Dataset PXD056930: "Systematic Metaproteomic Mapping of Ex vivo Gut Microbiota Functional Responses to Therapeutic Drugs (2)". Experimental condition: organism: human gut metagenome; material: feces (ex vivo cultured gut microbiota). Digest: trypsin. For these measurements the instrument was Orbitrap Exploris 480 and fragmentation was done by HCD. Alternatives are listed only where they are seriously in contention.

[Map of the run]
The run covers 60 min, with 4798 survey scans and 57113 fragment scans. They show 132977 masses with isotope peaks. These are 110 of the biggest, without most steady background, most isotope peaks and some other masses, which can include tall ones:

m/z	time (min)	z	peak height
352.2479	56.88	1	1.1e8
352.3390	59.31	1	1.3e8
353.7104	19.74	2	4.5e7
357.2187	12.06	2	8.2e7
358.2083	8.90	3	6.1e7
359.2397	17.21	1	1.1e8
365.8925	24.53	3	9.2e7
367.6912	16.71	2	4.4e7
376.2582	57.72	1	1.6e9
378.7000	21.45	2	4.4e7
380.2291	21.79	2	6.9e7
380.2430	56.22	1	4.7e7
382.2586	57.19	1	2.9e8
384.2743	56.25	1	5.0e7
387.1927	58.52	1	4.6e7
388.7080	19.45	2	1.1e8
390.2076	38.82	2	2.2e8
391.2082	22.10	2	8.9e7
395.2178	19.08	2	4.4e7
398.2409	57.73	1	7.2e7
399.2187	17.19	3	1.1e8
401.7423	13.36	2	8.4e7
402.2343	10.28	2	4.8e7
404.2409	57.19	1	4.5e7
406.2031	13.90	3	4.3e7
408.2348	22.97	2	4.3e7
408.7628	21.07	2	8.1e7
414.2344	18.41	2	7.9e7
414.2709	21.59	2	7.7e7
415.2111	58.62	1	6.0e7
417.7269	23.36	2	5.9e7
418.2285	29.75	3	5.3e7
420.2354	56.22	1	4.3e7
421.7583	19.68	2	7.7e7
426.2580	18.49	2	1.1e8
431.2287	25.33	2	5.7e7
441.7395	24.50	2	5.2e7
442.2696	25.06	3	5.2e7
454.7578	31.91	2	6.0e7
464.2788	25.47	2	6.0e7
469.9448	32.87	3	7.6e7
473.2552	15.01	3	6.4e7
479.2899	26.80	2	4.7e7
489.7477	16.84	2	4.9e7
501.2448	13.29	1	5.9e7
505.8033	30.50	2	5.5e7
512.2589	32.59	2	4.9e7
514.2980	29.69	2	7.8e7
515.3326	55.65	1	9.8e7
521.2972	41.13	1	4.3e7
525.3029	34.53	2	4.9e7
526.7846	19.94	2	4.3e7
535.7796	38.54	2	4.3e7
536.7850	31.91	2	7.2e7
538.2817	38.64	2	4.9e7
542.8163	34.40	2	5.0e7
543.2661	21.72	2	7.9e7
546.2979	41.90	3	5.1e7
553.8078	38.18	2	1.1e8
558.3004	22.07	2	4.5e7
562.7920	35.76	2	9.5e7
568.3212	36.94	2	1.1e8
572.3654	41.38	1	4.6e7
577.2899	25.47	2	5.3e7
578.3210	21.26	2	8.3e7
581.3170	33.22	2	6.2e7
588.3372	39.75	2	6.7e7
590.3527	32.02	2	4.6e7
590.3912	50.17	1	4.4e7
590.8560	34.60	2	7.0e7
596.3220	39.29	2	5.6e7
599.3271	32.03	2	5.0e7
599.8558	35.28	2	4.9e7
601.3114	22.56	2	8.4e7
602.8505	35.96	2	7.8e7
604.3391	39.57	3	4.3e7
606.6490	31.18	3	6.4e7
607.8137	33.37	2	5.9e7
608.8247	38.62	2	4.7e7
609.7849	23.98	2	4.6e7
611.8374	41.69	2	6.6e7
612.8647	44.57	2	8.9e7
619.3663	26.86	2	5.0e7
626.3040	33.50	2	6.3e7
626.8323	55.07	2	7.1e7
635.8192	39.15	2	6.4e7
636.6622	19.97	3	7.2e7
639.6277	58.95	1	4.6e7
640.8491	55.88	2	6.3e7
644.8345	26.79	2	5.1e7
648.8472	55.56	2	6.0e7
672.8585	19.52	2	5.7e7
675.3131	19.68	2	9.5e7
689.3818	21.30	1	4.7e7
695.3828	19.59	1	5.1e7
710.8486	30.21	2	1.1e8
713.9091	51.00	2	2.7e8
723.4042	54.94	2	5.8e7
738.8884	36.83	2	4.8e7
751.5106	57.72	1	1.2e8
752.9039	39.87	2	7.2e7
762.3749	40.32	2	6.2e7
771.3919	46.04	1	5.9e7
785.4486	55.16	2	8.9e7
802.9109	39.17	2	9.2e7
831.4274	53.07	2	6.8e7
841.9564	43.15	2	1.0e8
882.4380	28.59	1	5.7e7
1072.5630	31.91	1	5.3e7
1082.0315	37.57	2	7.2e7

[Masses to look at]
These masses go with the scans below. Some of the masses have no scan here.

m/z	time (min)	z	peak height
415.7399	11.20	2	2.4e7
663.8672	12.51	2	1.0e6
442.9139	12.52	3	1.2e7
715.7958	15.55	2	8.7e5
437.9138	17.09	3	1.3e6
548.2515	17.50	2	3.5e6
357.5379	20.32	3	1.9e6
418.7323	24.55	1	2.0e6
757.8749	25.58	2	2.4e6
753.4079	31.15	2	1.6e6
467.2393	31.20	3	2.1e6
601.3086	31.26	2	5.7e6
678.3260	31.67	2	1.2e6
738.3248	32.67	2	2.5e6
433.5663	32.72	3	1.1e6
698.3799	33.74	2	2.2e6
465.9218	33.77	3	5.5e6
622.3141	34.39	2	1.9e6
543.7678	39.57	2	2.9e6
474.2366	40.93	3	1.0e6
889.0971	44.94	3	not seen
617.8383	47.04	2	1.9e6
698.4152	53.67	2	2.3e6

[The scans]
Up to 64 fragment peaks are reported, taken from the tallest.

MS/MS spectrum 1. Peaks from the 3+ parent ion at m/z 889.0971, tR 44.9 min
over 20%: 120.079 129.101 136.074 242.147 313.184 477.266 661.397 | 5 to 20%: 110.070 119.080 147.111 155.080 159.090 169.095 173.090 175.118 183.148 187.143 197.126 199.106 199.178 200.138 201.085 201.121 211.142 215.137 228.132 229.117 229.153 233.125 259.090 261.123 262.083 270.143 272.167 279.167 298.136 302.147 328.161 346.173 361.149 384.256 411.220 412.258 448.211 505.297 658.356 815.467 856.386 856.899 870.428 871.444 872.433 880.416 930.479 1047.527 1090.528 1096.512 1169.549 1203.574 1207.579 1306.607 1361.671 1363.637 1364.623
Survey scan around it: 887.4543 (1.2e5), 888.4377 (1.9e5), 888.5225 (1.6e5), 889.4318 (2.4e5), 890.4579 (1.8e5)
Ranked matches:
1) TC(cam)VITDDIVDTAGTLC(cam)N(deam)AAGALKER (confidence 80%)
Fragment annotation:
y1 175.118
b2 262.083
b3 361.149
y8 815.467
y10 1090.528
y21^2+ 1096.512
y13 1361.671

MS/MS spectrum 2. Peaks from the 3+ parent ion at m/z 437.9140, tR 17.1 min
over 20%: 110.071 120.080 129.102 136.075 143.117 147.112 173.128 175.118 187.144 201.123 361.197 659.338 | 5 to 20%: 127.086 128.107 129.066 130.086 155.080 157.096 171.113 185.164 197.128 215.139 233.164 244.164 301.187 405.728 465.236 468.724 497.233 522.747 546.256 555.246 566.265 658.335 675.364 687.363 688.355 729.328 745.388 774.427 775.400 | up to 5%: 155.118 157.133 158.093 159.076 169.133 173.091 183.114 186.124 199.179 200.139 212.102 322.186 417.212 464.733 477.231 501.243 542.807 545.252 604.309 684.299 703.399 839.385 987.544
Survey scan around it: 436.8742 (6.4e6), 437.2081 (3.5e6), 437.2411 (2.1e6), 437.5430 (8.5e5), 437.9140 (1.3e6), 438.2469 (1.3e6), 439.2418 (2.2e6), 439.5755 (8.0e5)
Ranked matches:
1) AVGPGGVVDGKEVK (confidence 90%)
Fragment annotation:
y1-H2O 129.102
y1-NH3 130.086
a2 143.117
y1 147.112
b2 171.113
a3 200.139
y11^2+ 542.807
y6-NH3 658.335
y6 675.364
y7 774.427
y10 987.544

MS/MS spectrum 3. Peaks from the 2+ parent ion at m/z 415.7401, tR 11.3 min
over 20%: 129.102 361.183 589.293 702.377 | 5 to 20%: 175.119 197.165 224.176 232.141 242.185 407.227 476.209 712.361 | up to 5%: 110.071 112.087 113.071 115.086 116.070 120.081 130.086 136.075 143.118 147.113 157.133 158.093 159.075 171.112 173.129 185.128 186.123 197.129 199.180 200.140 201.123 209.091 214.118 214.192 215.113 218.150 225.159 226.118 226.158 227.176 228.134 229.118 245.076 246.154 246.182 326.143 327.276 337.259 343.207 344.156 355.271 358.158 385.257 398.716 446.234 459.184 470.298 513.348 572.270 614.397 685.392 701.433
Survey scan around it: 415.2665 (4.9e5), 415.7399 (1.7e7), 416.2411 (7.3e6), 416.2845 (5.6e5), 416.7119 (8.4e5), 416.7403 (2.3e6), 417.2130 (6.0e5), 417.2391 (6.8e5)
Ranked matches: no peptide assigned

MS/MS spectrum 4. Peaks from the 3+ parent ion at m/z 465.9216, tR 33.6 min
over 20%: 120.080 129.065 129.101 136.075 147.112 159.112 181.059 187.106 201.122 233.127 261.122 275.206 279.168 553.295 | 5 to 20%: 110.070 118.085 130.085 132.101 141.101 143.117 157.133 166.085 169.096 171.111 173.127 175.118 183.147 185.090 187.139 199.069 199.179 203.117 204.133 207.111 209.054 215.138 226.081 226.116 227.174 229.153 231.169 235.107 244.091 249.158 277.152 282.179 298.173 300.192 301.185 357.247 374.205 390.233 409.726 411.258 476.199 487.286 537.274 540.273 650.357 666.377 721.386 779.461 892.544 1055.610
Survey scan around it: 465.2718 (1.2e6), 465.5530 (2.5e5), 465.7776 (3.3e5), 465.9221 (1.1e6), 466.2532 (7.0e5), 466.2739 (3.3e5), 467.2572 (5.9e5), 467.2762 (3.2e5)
Ranked matches:
1) ENPYILIYDKK (confidence 99%)
Fragment annotation:
y1-H2O 129.101
y1-NH3 130.085
imm(Y) 136.075
y1 147.112
y3-NH3^2+ 187.106
b2-H2O 226.081
b2 244.091
y2 275.206
y4^2+ 277.152
PYI internal 374.205
y3 390.233
PYIL internal 487.286
y4 553.295
y5 666.377
y6 779.461
y7 892.544
y8 1055.610

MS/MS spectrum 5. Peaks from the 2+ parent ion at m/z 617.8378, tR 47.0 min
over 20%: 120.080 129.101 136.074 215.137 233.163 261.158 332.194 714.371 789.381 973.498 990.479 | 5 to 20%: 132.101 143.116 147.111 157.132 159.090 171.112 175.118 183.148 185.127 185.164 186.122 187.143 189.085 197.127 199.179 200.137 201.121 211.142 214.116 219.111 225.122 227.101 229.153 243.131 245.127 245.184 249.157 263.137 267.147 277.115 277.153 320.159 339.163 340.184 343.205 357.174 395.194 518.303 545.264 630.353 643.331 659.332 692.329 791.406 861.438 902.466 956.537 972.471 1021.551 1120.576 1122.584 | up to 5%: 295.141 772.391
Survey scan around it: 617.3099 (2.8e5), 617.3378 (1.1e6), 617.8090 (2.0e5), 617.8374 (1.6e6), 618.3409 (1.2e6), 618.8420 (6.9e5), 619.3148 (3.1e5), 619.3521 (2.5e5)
Ranked matches:
1) KGLDAGTAFEIL (confidence 99%)
Fragment annotation:
imm(F) 120.080
y1 132.101
b2 186.122
y2 245.184
b6-NH3^2+ 263.137
TAF internal 320.159
GLDA internal 357.174
b7 643.331
b8 714.371
b9 861.438
b10-H2O 972.471
b10 990.479

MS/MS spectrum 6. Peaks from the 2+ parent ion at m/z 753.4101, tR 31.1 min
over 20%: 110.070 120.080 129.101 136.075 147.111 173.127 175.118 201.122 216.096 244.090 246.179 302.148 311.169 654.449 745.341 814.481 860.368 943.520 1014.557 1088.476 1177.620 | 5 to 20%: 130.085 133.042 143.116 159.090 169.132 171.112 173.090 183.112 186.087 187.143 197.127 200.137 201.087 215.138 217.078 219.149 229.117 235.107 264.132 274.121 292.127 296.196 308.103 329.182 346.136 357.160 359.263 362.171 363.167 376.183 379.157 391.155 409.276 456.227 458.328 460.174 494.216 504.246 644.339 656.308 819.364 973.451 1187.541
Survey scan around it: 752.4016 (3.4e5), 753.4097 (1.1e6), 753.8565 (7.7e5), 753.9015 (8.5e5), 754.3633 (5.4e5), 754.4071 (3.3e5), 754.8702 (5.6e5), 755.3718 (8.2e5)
Ranked matches:
1) ISQYAEC(cam)PVVIVK (confidence 99%)
Fragment annotation:
y1-H2O 129.101
y1-NH3 130.085
imm(C(cam)) 133.042
imm(Y) 136.075
y1 147.111
a2 173.127
b2-H2O 183.112
b2 201.122
y2 246.179
PVV internal 296.196
b3-H2O 311.169
b3 329.182
y3 359.263
SQY internal 379.157
PVVI internal 409.276
C(cam)PVV internal 456.227
y4 458.328
y11-H2O^2+ 644.339
y6 654.449
y7 814.481
y8 943.520
y9 1014.557
y10 1177.620

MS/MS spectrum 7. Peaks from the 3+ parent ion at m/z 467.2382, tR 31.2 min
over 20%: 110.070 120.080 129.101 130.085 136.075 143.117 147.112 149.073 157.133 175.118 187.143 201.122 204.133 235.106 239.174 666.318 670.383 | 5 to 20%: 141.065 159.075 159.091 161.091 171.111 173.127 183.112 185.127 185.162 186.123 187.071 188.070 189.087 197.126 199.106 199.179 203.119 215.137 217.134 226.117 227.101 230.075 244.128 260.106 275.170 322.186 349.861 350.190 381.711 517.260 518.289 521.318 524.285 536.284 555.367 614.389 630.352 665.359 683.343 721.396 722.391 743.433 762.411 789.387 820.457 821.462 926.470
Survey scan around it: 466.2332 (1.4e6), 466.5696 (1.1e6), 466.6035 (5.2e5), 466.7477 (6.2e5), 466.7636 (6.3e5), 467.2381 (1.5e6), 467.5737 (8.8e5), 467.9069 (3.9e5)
Ranked matches:
1) MQTIDKFNFAGK (confidence 99%)
Fragment annotation:
imm(F) 120.080
y1-H2O 129.101
y1-NH3 130.085
y1 147.112
y2-H2O 186.123
y2 204.133
b2 260.106
y3 275.170
y5 536.284
y6-NH3 666.318
y6 683.343
y8 926.470

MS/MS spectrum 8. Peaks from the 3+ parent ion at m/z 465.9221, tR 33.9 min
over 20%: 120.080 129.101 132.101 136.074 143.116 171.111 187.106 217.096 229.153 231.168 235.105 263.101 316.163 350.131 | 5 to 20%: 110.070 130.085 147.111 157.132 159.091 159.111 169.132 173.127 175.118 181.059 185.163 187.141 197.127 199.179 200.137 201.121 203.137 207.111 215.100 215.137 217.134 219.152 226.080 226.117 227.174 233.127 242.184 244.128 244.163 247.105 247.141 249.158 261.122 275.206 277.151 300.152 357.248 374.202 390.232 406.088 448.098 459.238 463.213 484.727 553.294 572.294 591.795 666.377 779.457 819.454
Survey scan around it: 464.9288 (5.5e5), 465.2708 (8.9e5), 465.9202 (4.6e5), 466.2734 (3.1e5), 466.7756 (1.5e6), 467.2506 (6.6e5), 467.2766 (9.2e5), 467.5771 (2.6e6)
The same precursor as scan 4 and at about the same time. Shared peaks include scan 4's y1, y2, y3, y4, y4^2+, y5 and y6.
Ranked matches:
1) ENPYILIYDKK (confidence 99%)
Fragment annotation:
y1-H2O 129.101
y1-NH3 130.085
imm(Y) 136.074
y1 147.111
y3-NH3^2+ 187.106
b2-H2O 226.080
y2 275.206
y4^2+ 277.151
y3 390.232
y4 553.294
y5 666.377
y6 779.457

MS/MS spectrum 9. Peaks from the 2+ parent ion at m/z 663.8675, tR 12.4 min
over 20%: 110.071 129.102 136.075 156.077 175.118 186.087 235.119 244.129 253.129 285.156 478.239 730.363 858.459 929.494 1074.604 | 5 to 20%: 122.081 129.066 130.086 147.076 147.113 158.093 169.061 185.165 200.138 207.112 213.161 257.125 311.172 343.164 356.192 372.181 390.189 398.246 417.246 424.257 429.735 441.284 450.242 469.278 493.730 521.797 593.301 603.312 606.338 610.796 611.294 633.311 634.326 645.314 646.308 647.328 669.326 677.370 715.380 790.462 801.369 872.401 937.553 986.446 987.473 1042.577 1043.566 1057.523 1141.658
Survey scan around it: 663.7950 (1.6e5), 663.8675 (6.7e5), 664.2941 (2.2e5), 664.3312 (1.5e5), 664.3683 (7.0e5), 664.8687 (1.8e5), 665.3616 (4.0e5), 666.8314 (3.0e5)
Ranked matches:
1) GQVLAKPGSVHPH (confidence 99%)
Fragment annotation:
imm(H) 110.071
y1 156.077
a2 158.093
b2-NH3 169.061
VL-CO internal 185.165
b2 186.087
AK internal 200.138
VL internal 213.161
y2-H2O 235.119
GSV internal 244.129
y2 253.129
b3 285.156
y3-H2O 372.181
y3 390.189
b4 398.246
y8^2+ 429.735
a5 441.284
b5 469.278
PGSVH internal 478.239
y10^2+ 521.797
y6 633.311
y7 730.363
y8 858.459
y9 929.494
b10 937.553
y10 1042.577
b11 1074.604
y11 1141.658

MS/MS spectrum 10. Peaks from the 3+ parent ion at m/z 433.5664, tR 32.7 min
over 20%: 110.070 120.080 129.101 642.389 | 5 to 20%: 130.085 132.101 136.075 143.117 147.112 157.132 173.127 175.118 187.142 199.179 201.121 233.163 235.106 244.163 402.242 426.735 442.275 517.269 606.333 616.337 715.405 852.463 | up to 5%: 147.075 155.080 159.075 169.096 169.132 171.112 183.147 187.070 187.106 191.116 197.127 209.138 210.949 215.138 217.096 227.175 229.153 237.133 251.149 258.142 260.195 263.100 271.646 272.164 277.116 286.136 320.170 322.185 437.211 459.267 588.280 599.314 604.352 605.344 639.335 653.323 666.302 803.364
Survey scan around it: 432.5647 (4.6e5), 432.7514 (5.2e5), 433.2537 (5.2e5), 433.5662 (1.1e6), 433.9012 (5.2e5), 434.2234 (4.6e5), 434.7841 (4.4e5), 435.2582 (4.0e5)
Ranked matches:
1) FDAIHVVDGVAR (confidence 99%)
Fragment annotation:
imm(H) 110.070
imm(F) 120.080
VA-CO internal 143.117
DA-CO internal 159.075
VA internal 171.112
y1 175.118
DA internal 187.070
HV-CO internal 209.138
a2 235.106
HV internal 237.133
IH internal 251.149
b2 263.100
AIH internal 322.185
y4 402.242
y8^2+ 426.735
DAIH internal 437.211
y5 517.269
y6-NH3 599.314
y6 616.337
y7 715.405
y8 852.463

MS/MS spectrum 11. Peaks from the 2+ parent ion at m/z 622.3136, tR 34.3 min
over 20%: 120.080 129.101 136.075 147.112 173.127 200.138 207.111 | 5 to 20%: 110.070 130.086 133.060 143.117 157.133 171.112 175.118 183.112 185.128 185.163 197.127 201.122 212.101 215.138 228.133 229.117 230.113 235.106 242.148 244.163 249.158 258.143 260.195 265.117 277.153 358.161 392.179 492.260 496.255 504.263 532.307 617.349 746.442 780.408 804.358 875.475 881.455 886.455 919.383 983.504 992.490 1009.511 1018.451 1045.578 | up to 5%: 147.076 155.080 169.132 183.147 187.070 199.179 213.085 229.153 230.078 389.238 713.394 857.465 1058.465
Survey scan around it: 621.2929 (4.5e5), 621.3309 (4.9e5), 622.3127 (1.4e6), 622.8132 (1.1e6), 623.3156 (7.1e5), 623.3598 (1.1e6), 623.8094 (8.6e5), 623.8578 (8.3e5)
Ranked matches:
1) AYQTYIDELK (confidence 99%)
Fragment annotation:
y1-H2O 129.101
y1-NH3 130.086
imm(Y) 136.075
y1 147.112
a2 207.111
b2 235.106
y2 260.195
IDE internal 358.161
y3 389.238
YID internal 392.179
y8-H2O^2+ 496.255
y4 504.263
y5 617.349
y6 780.408
y7 881.455
y8-NH3 992.490
y8 1009.511

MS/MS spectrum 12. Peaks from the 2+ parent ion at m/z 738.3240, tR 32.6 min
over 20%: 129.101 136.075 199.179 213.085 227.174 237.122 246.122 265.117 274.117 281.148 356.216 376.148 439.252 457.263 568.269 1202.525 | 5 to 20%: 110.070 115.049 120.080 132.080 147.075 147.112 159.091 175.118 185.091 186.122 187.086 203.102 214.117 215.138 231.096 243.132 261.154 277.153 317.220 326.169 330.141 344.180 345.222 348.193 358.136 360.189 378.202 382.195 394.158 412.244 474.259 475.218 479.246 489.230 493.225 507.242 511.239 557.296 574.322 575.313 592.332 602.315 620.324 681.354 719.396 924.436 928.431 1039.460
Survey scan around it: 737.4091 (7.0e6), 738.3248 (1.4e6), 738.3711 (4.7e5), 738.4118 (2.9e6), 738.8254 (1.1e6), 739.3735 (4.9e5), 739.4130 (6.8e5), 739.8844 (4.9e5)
Ranked matches:
1) SWYDNEIGYSNK (confidence 98%)
Fragment annotation:
y1-H2O 129.101
imm(Y) 136.075
y1 147.112
imm(W) 159.091
a2 246.122
y2 261.154
b2 274.117
y5 568.269
y6 681.354
y8 924.436
y9 1039.460
y10 1202.525

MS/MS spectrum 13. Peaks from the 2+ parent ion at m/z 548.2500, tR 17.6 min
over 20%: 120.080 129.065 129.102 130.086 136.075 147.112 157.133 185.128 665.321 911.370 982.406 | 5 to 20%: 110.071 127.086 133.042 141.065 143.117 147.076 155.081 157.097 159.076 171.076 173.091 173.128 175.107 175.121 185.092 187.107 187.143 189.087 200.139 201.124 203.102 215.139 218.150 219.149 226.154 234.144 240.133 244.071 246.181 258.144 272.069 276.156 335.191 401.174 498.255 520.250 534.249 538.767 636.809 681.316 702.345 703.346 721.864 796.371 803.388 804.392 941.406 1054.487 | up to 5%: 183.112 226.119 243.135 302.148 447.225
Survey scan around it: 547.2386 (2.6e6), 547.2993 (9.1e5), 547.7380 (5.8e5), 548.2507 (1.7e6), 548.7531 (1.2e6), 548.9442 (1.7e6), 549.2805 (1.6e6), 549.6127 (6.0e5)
Ranked matches:
1) IADDFSNDAK (confidence 99%)
Fragment annotation:
imm(F) 120.080
y1-H2O 129.102
y1-NH3 130.086
y1 147.112
a2 157.133
b2 185.128
y2-H2O 200.139
y2-NH3 201.124
y2 218.150
y5 534.249
y6 681.316
y8 911.370
y9 982.406

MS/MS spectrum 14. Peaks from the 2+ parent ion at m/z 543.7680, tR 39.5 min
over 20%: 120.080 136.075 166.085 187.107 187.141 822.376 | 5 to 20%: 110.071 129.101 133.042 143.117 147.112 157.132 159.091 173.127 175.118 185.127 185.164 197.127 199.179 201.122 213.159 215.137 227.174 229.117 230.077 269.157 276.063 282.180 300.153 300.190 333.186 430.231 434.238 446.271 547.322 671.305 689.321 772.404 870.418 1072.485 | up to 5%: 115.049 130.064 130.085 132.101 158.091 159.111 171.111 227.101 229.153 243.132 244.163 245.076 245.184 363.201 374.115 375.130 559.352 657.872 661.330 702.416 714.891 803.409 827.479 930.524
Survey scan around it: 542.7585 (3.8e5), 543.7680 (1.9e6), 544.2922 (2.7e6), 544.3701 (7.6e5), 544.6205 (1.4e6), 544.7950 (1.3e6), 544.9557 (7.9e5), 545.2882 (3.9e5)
Ranked matches:
1) KYAALC(cam)DVF (confidence 98%)
Fragment annotation:
imm(F) 120.080
imm(C(cam)) 133.042
imm(Y) 136.075
y1 166.085
b3 363.201
C(cam)DV internal 375.130
b4 434.238
b5 547.322
b7 822.376

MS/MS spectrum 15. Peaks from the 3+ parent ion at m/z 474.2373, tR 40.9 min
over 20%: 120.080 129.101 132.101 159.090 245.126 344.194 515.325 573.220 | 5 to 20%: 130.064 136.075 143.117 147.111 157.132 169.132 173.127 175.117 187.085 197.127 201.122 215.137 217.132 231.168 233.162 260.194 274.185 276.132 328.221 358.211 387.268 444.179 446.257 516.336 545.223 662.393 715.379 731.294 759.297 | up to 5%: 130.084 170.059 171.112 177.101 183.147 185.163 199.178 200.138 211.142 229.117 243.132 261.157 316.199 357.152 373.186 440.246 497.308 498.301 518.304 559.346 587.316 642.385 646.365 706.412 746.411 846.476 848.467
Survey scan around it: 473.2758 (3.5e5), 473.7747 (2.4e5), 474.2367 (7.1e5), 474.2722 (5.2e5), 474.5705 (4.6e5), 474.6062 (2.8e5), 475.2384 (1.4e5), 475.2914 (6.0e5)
Ranked matches:
1) RGDDEWFQIVR (confidence 99%)
Fragment annotation:
imm(F) 120.080
imm(W) 159.090
y1 175.117
y2 274.185
FQ internal 276.132
y3 387.268
b4 444.179
y4-NH3 498.301
y4 515.325
a5 545.223
b5 573.220
y5 662.393
b6 759.297
y6 848.467

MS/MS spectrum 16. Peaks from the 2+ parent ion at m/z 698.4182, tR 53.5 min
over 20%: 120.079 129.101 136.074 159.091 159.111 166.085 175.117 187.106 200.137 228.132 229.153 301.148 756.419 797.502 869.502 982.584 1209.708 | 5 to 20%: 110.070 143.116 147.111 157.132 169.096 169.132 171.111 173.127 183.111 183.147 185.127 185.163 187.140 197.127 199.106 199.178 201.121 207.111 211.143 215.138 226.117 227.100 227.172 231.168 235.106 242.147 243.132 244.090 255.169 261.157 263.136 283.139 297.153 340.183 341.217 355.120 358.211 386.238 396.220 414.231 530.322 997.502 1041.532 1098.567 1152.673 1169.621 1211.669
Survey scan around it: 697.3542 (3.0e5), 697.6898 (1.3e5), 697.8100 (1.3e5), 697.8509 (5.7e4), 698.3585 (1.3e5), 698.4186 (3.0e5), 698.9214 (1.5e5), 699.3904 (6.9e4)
Ranked matches:
1) SVGGIILPELLER (confidence 99%)
Fragment annotation:
a2 159.111
b2-H2O 169.096
y1 175.117
b2 187.106
b3-H2O 226.117
GGI internal 228.132
b4-H2O 283.139
b4 301.148
LPE internal 340.183
GGII internal 341.217
a5 386.238
b5-H2O 396.220
b5 414.231
y4 530.322
y6 756.419
y7 869.502
y8 982.584
y11 1209.708

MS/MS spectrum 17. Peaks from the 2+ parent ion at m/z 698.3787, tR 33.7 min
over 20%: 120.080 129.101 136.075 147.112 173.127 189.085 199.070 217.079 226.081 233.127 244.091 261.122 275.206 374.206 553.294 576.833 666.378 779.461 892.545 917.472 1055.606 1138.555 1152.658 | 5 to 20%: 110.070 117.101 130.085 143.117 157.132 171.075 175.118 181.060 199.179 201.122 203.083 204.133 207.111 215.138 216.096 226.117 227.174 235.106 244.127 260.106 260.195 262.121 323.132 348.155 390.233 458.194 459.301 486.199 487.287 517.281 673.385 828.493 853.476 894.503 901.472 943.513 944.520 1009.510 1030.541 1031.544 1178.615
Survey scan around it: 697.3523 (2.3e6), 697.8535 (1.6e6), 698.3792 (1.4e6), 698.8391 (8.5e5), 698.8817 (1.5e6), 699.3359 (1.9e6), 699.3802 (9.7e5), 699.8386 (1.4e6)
Same neutral mass as scan 4, in a different charge state and at about the same time. The peaks in common include scan 4's y1, y2, y3, y4, y5, y6, y7 and y8.
Ranked matches:
1) ENPYILIYDKK (confidence 99%)
Fragment annotation:
y1-H2O 129.101
y1-NH3 130.085
imm(Y) 136.075
y1 147.112
a2 216.096
b2-H2O 226.081
b2 244.091
y2 275.206
b3-H2O 323.132
PYI internal 374.206
y3 390.233
b4-H2O 486.199
PYIL internal 487.287
y4 553.294
y9^2+ 576.833
y5 666.378
y6 779.461
y7 892.545
y8 1055.606
y9 1152.658

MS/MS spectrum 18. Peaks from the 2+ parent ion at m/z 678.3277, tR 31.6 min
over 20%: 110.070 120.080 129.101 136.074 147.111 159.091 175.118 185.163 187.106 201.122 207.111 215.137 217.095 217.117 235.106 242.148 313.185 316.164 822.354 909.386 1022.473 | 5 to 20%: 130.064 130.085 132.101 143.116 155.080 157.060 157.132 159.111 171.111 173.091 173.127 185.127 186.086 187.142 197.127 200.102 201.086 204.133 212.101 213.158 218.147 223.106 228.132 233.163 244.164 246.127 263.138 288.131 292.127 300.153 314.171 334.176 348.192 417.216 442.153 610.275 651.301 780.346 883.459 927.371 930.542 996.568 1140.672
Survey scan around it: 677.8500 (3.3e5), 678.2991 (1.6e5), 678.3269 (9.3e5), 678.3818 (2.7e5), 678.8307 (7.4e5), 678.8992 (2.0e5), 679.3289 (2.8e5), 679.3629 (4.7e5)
Ranked matches:
1) FSVLSPDNDAYK (confidence 98%)
Fragment annotation:
imm(F) 120.080
y1-H2O 129.101
y1-NH3 130.085
imm(Y) 136.074
y1 147.111
SV-CO internal 159.111
LS-CO internal 173.127
VL-CO internal 185.163
SV internal 187.106
LS internal 201.122
a2 207.111
VL internal 213.158
b2-H2O 217.095
b2 235.106
b3-H2O 316.164
b3 334.176
PDND internal 442.153
y5 610.275
y7 822.354
y8 909.386
y9 1022.473

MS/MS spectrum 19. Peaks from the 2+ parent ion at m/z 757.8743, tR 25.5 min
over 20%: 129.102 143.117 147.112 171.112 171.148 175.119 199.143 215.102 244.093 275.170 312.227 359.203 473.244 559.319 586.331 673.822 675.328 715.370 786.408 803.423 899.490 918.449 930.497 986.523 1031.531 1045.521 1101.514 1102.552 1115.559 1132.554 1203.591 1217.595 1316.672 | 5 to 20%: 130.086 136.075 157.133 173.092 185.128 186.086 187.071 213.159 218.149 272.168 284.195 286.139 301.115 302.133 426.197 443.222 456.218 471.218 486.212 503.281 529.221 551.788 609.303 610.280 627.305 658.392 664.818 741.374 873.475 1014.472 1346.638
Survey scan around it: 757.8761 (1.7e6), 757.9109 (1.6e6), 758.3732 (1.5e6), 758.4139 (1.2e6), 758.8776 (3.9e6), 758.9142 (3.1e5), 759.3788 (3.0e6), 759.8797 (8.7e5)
Ranked matches:
1) VDANESIAEIPSNR (confidence 99%)
Fragment annotation:
y1 175.119
b2 215.102
b3 286.139
DAN internal 301.115
y4-NH3 456.218
y4 473.244
b5 529.221
y5 586.331
y6 715.370
y7 786.408
y8 899.490
y9 986.523
y10 1115.559

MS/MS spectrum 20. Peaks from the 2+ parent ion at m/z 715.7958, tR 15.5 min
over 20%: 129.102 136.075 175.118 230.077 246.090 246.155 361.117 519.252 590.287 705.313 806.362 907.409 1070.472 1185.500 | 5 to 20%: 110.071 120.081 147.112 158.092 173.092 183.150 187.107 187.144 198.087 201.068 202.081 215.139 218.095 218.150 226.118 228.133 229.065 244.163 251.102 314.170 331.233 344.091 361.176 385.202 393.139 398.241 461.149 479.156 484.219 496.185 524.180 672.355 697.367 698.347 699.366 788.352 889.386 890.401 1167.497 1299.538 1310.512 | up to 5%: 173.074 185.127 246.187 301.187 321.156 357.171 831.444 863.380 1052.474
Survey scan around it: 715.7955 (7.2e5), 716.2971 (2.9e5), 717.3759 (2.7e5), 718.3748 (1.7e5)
Ranked matches:
1) MNDYTTDAGTDAR (confidence 99%)
Fragment annotation:
imm(Y) 136.075
y1-NH3 158.092
y1 175.118
ND-CO internal 202.081
a2 218.095
b2-NH3 229.065
ND internal 230.077
b2 246.090
y2 246.155
b3-NH3 344.091
b3 361.117
NDY internal 393.139
a4 496.185
y5 519.252
b4 524.180
y6 590.287
y7 705.313
y8-H2O 788.352
y8 806.362
y9 907.409
y10 1070.472
y11-H2O 1167.497
y11 1185.500
y12 1299.538

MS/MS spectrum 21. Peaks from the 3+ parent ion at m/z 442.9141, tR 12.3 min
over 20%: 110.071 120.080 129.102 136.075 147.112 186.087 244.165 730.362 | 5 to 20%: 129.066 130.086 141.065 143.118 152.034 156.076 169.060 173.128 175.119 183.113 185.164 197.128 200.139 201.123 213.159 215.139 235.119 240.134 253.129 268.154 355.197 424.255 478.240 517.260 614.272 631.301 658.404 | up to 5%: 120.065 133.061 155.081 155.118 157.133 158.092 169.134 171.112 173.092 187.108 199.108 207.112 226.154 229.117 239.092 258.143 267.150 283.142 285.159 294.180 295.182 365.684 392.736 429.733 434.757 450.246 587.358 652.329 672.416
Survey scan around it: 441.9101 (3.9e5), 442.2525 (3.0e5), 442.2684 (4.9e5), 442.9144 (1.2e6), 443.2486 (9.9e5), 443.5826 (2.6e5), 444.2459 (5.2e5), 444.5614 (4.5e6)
The same neutral mass as scan 9, in a different charge state and at about the same time. The peaks in common include that scan's b2, b3, y1, y2, y7 and y8^2+.
Ranked matches:
1) GQVLAKPGSVHPH (confidence 99%)
Fragment annotation:
imm(H) 110.071
y1 156.076
a2 158.092
b2-NH3 169.060
b2 186.087
y2-H2O 235.119
y2 253.129
b3 285.159
y7^2+ 365.684
y8^2+ 429.733
PGSVH internal 478.240
y7 730.362

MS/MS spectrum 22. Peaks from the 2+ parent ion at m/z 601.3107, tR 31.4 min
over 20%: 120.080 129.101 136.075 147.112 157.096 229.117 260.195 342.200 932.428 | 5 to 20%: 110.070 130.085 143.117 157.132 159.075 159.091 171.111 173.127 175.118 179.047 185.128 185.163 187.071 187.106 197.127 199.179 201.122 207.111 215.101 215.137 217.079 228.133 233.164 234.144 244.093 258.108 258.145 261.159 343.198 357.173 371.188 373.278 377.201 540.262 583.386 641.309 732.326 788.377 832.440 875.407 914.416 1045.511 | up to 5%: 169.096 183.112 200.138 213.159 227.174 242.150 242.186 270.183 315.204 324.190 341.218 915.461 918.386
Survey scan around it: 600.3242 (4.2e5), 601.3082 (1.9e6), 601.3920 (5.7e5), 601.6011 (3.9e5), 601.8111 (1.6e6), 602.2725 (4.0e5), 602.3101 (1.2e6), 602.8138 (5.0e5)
Ranked matches:
1) GVIGSFTYTEK (confidence 99%)
Fragment annotation:
imm(F) 120.080
a2 129.101
y1-NH3 130.085
imm(Y) 136.075
IG-CO internal 143.117
y1 147.112
b2 157.096
IG internal 171.111
VI-CO internal 185.163
VI internal 213.159
a3 242.186
y2-H2O 258.145
b3 270.183
y3 377.201
y4 540.262
y5 641.309
y6 788.377
y7 875.407
y8-H2O 914.416
y8 932.428
y9 1045.511

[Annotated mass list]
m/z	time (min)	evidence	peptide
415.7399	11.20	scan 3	unknown
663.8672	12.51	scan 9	GQVLAKPGSVHPH
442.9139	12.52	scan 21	GQVLAKPGSVHPH
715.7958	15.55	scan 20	MNDYTTDAGTDAR
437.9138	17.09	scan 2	AVGPGGVVDGKEVK
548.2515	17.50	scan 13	IADDFSNDAK
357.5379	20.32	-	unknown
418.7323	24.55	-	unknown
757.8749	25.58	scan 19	VDANESIAEIPSNR
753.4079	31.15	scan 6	ISQYAEC(cam)PVVIVK
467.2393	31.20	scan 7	MQTIDKFNFAGK
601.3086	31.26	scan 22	GVIGSFTYTEK
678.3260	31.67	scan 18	FSVLSPDNDAYK
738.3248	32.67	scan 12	SWYDNEIGYSNK
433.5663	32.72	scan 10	FDAIHVVDGVAR
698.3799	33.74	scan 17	ENPYILIYDKK
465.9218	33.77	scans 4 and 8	ENPYILIYDKK
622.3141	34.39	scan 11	AYQTYIDELK
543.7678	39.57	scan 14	KYAALC(cam)DVF
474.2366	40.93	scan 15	RGDDEWFQIVR
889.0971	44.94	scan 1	TC(cam)VITDDIVDTAGTLC(cam)N(deam)AAGALKER (uncertain)
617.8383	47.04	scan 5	KGLDAGTAFEIL
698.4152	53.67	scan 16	SVGGIILPELLER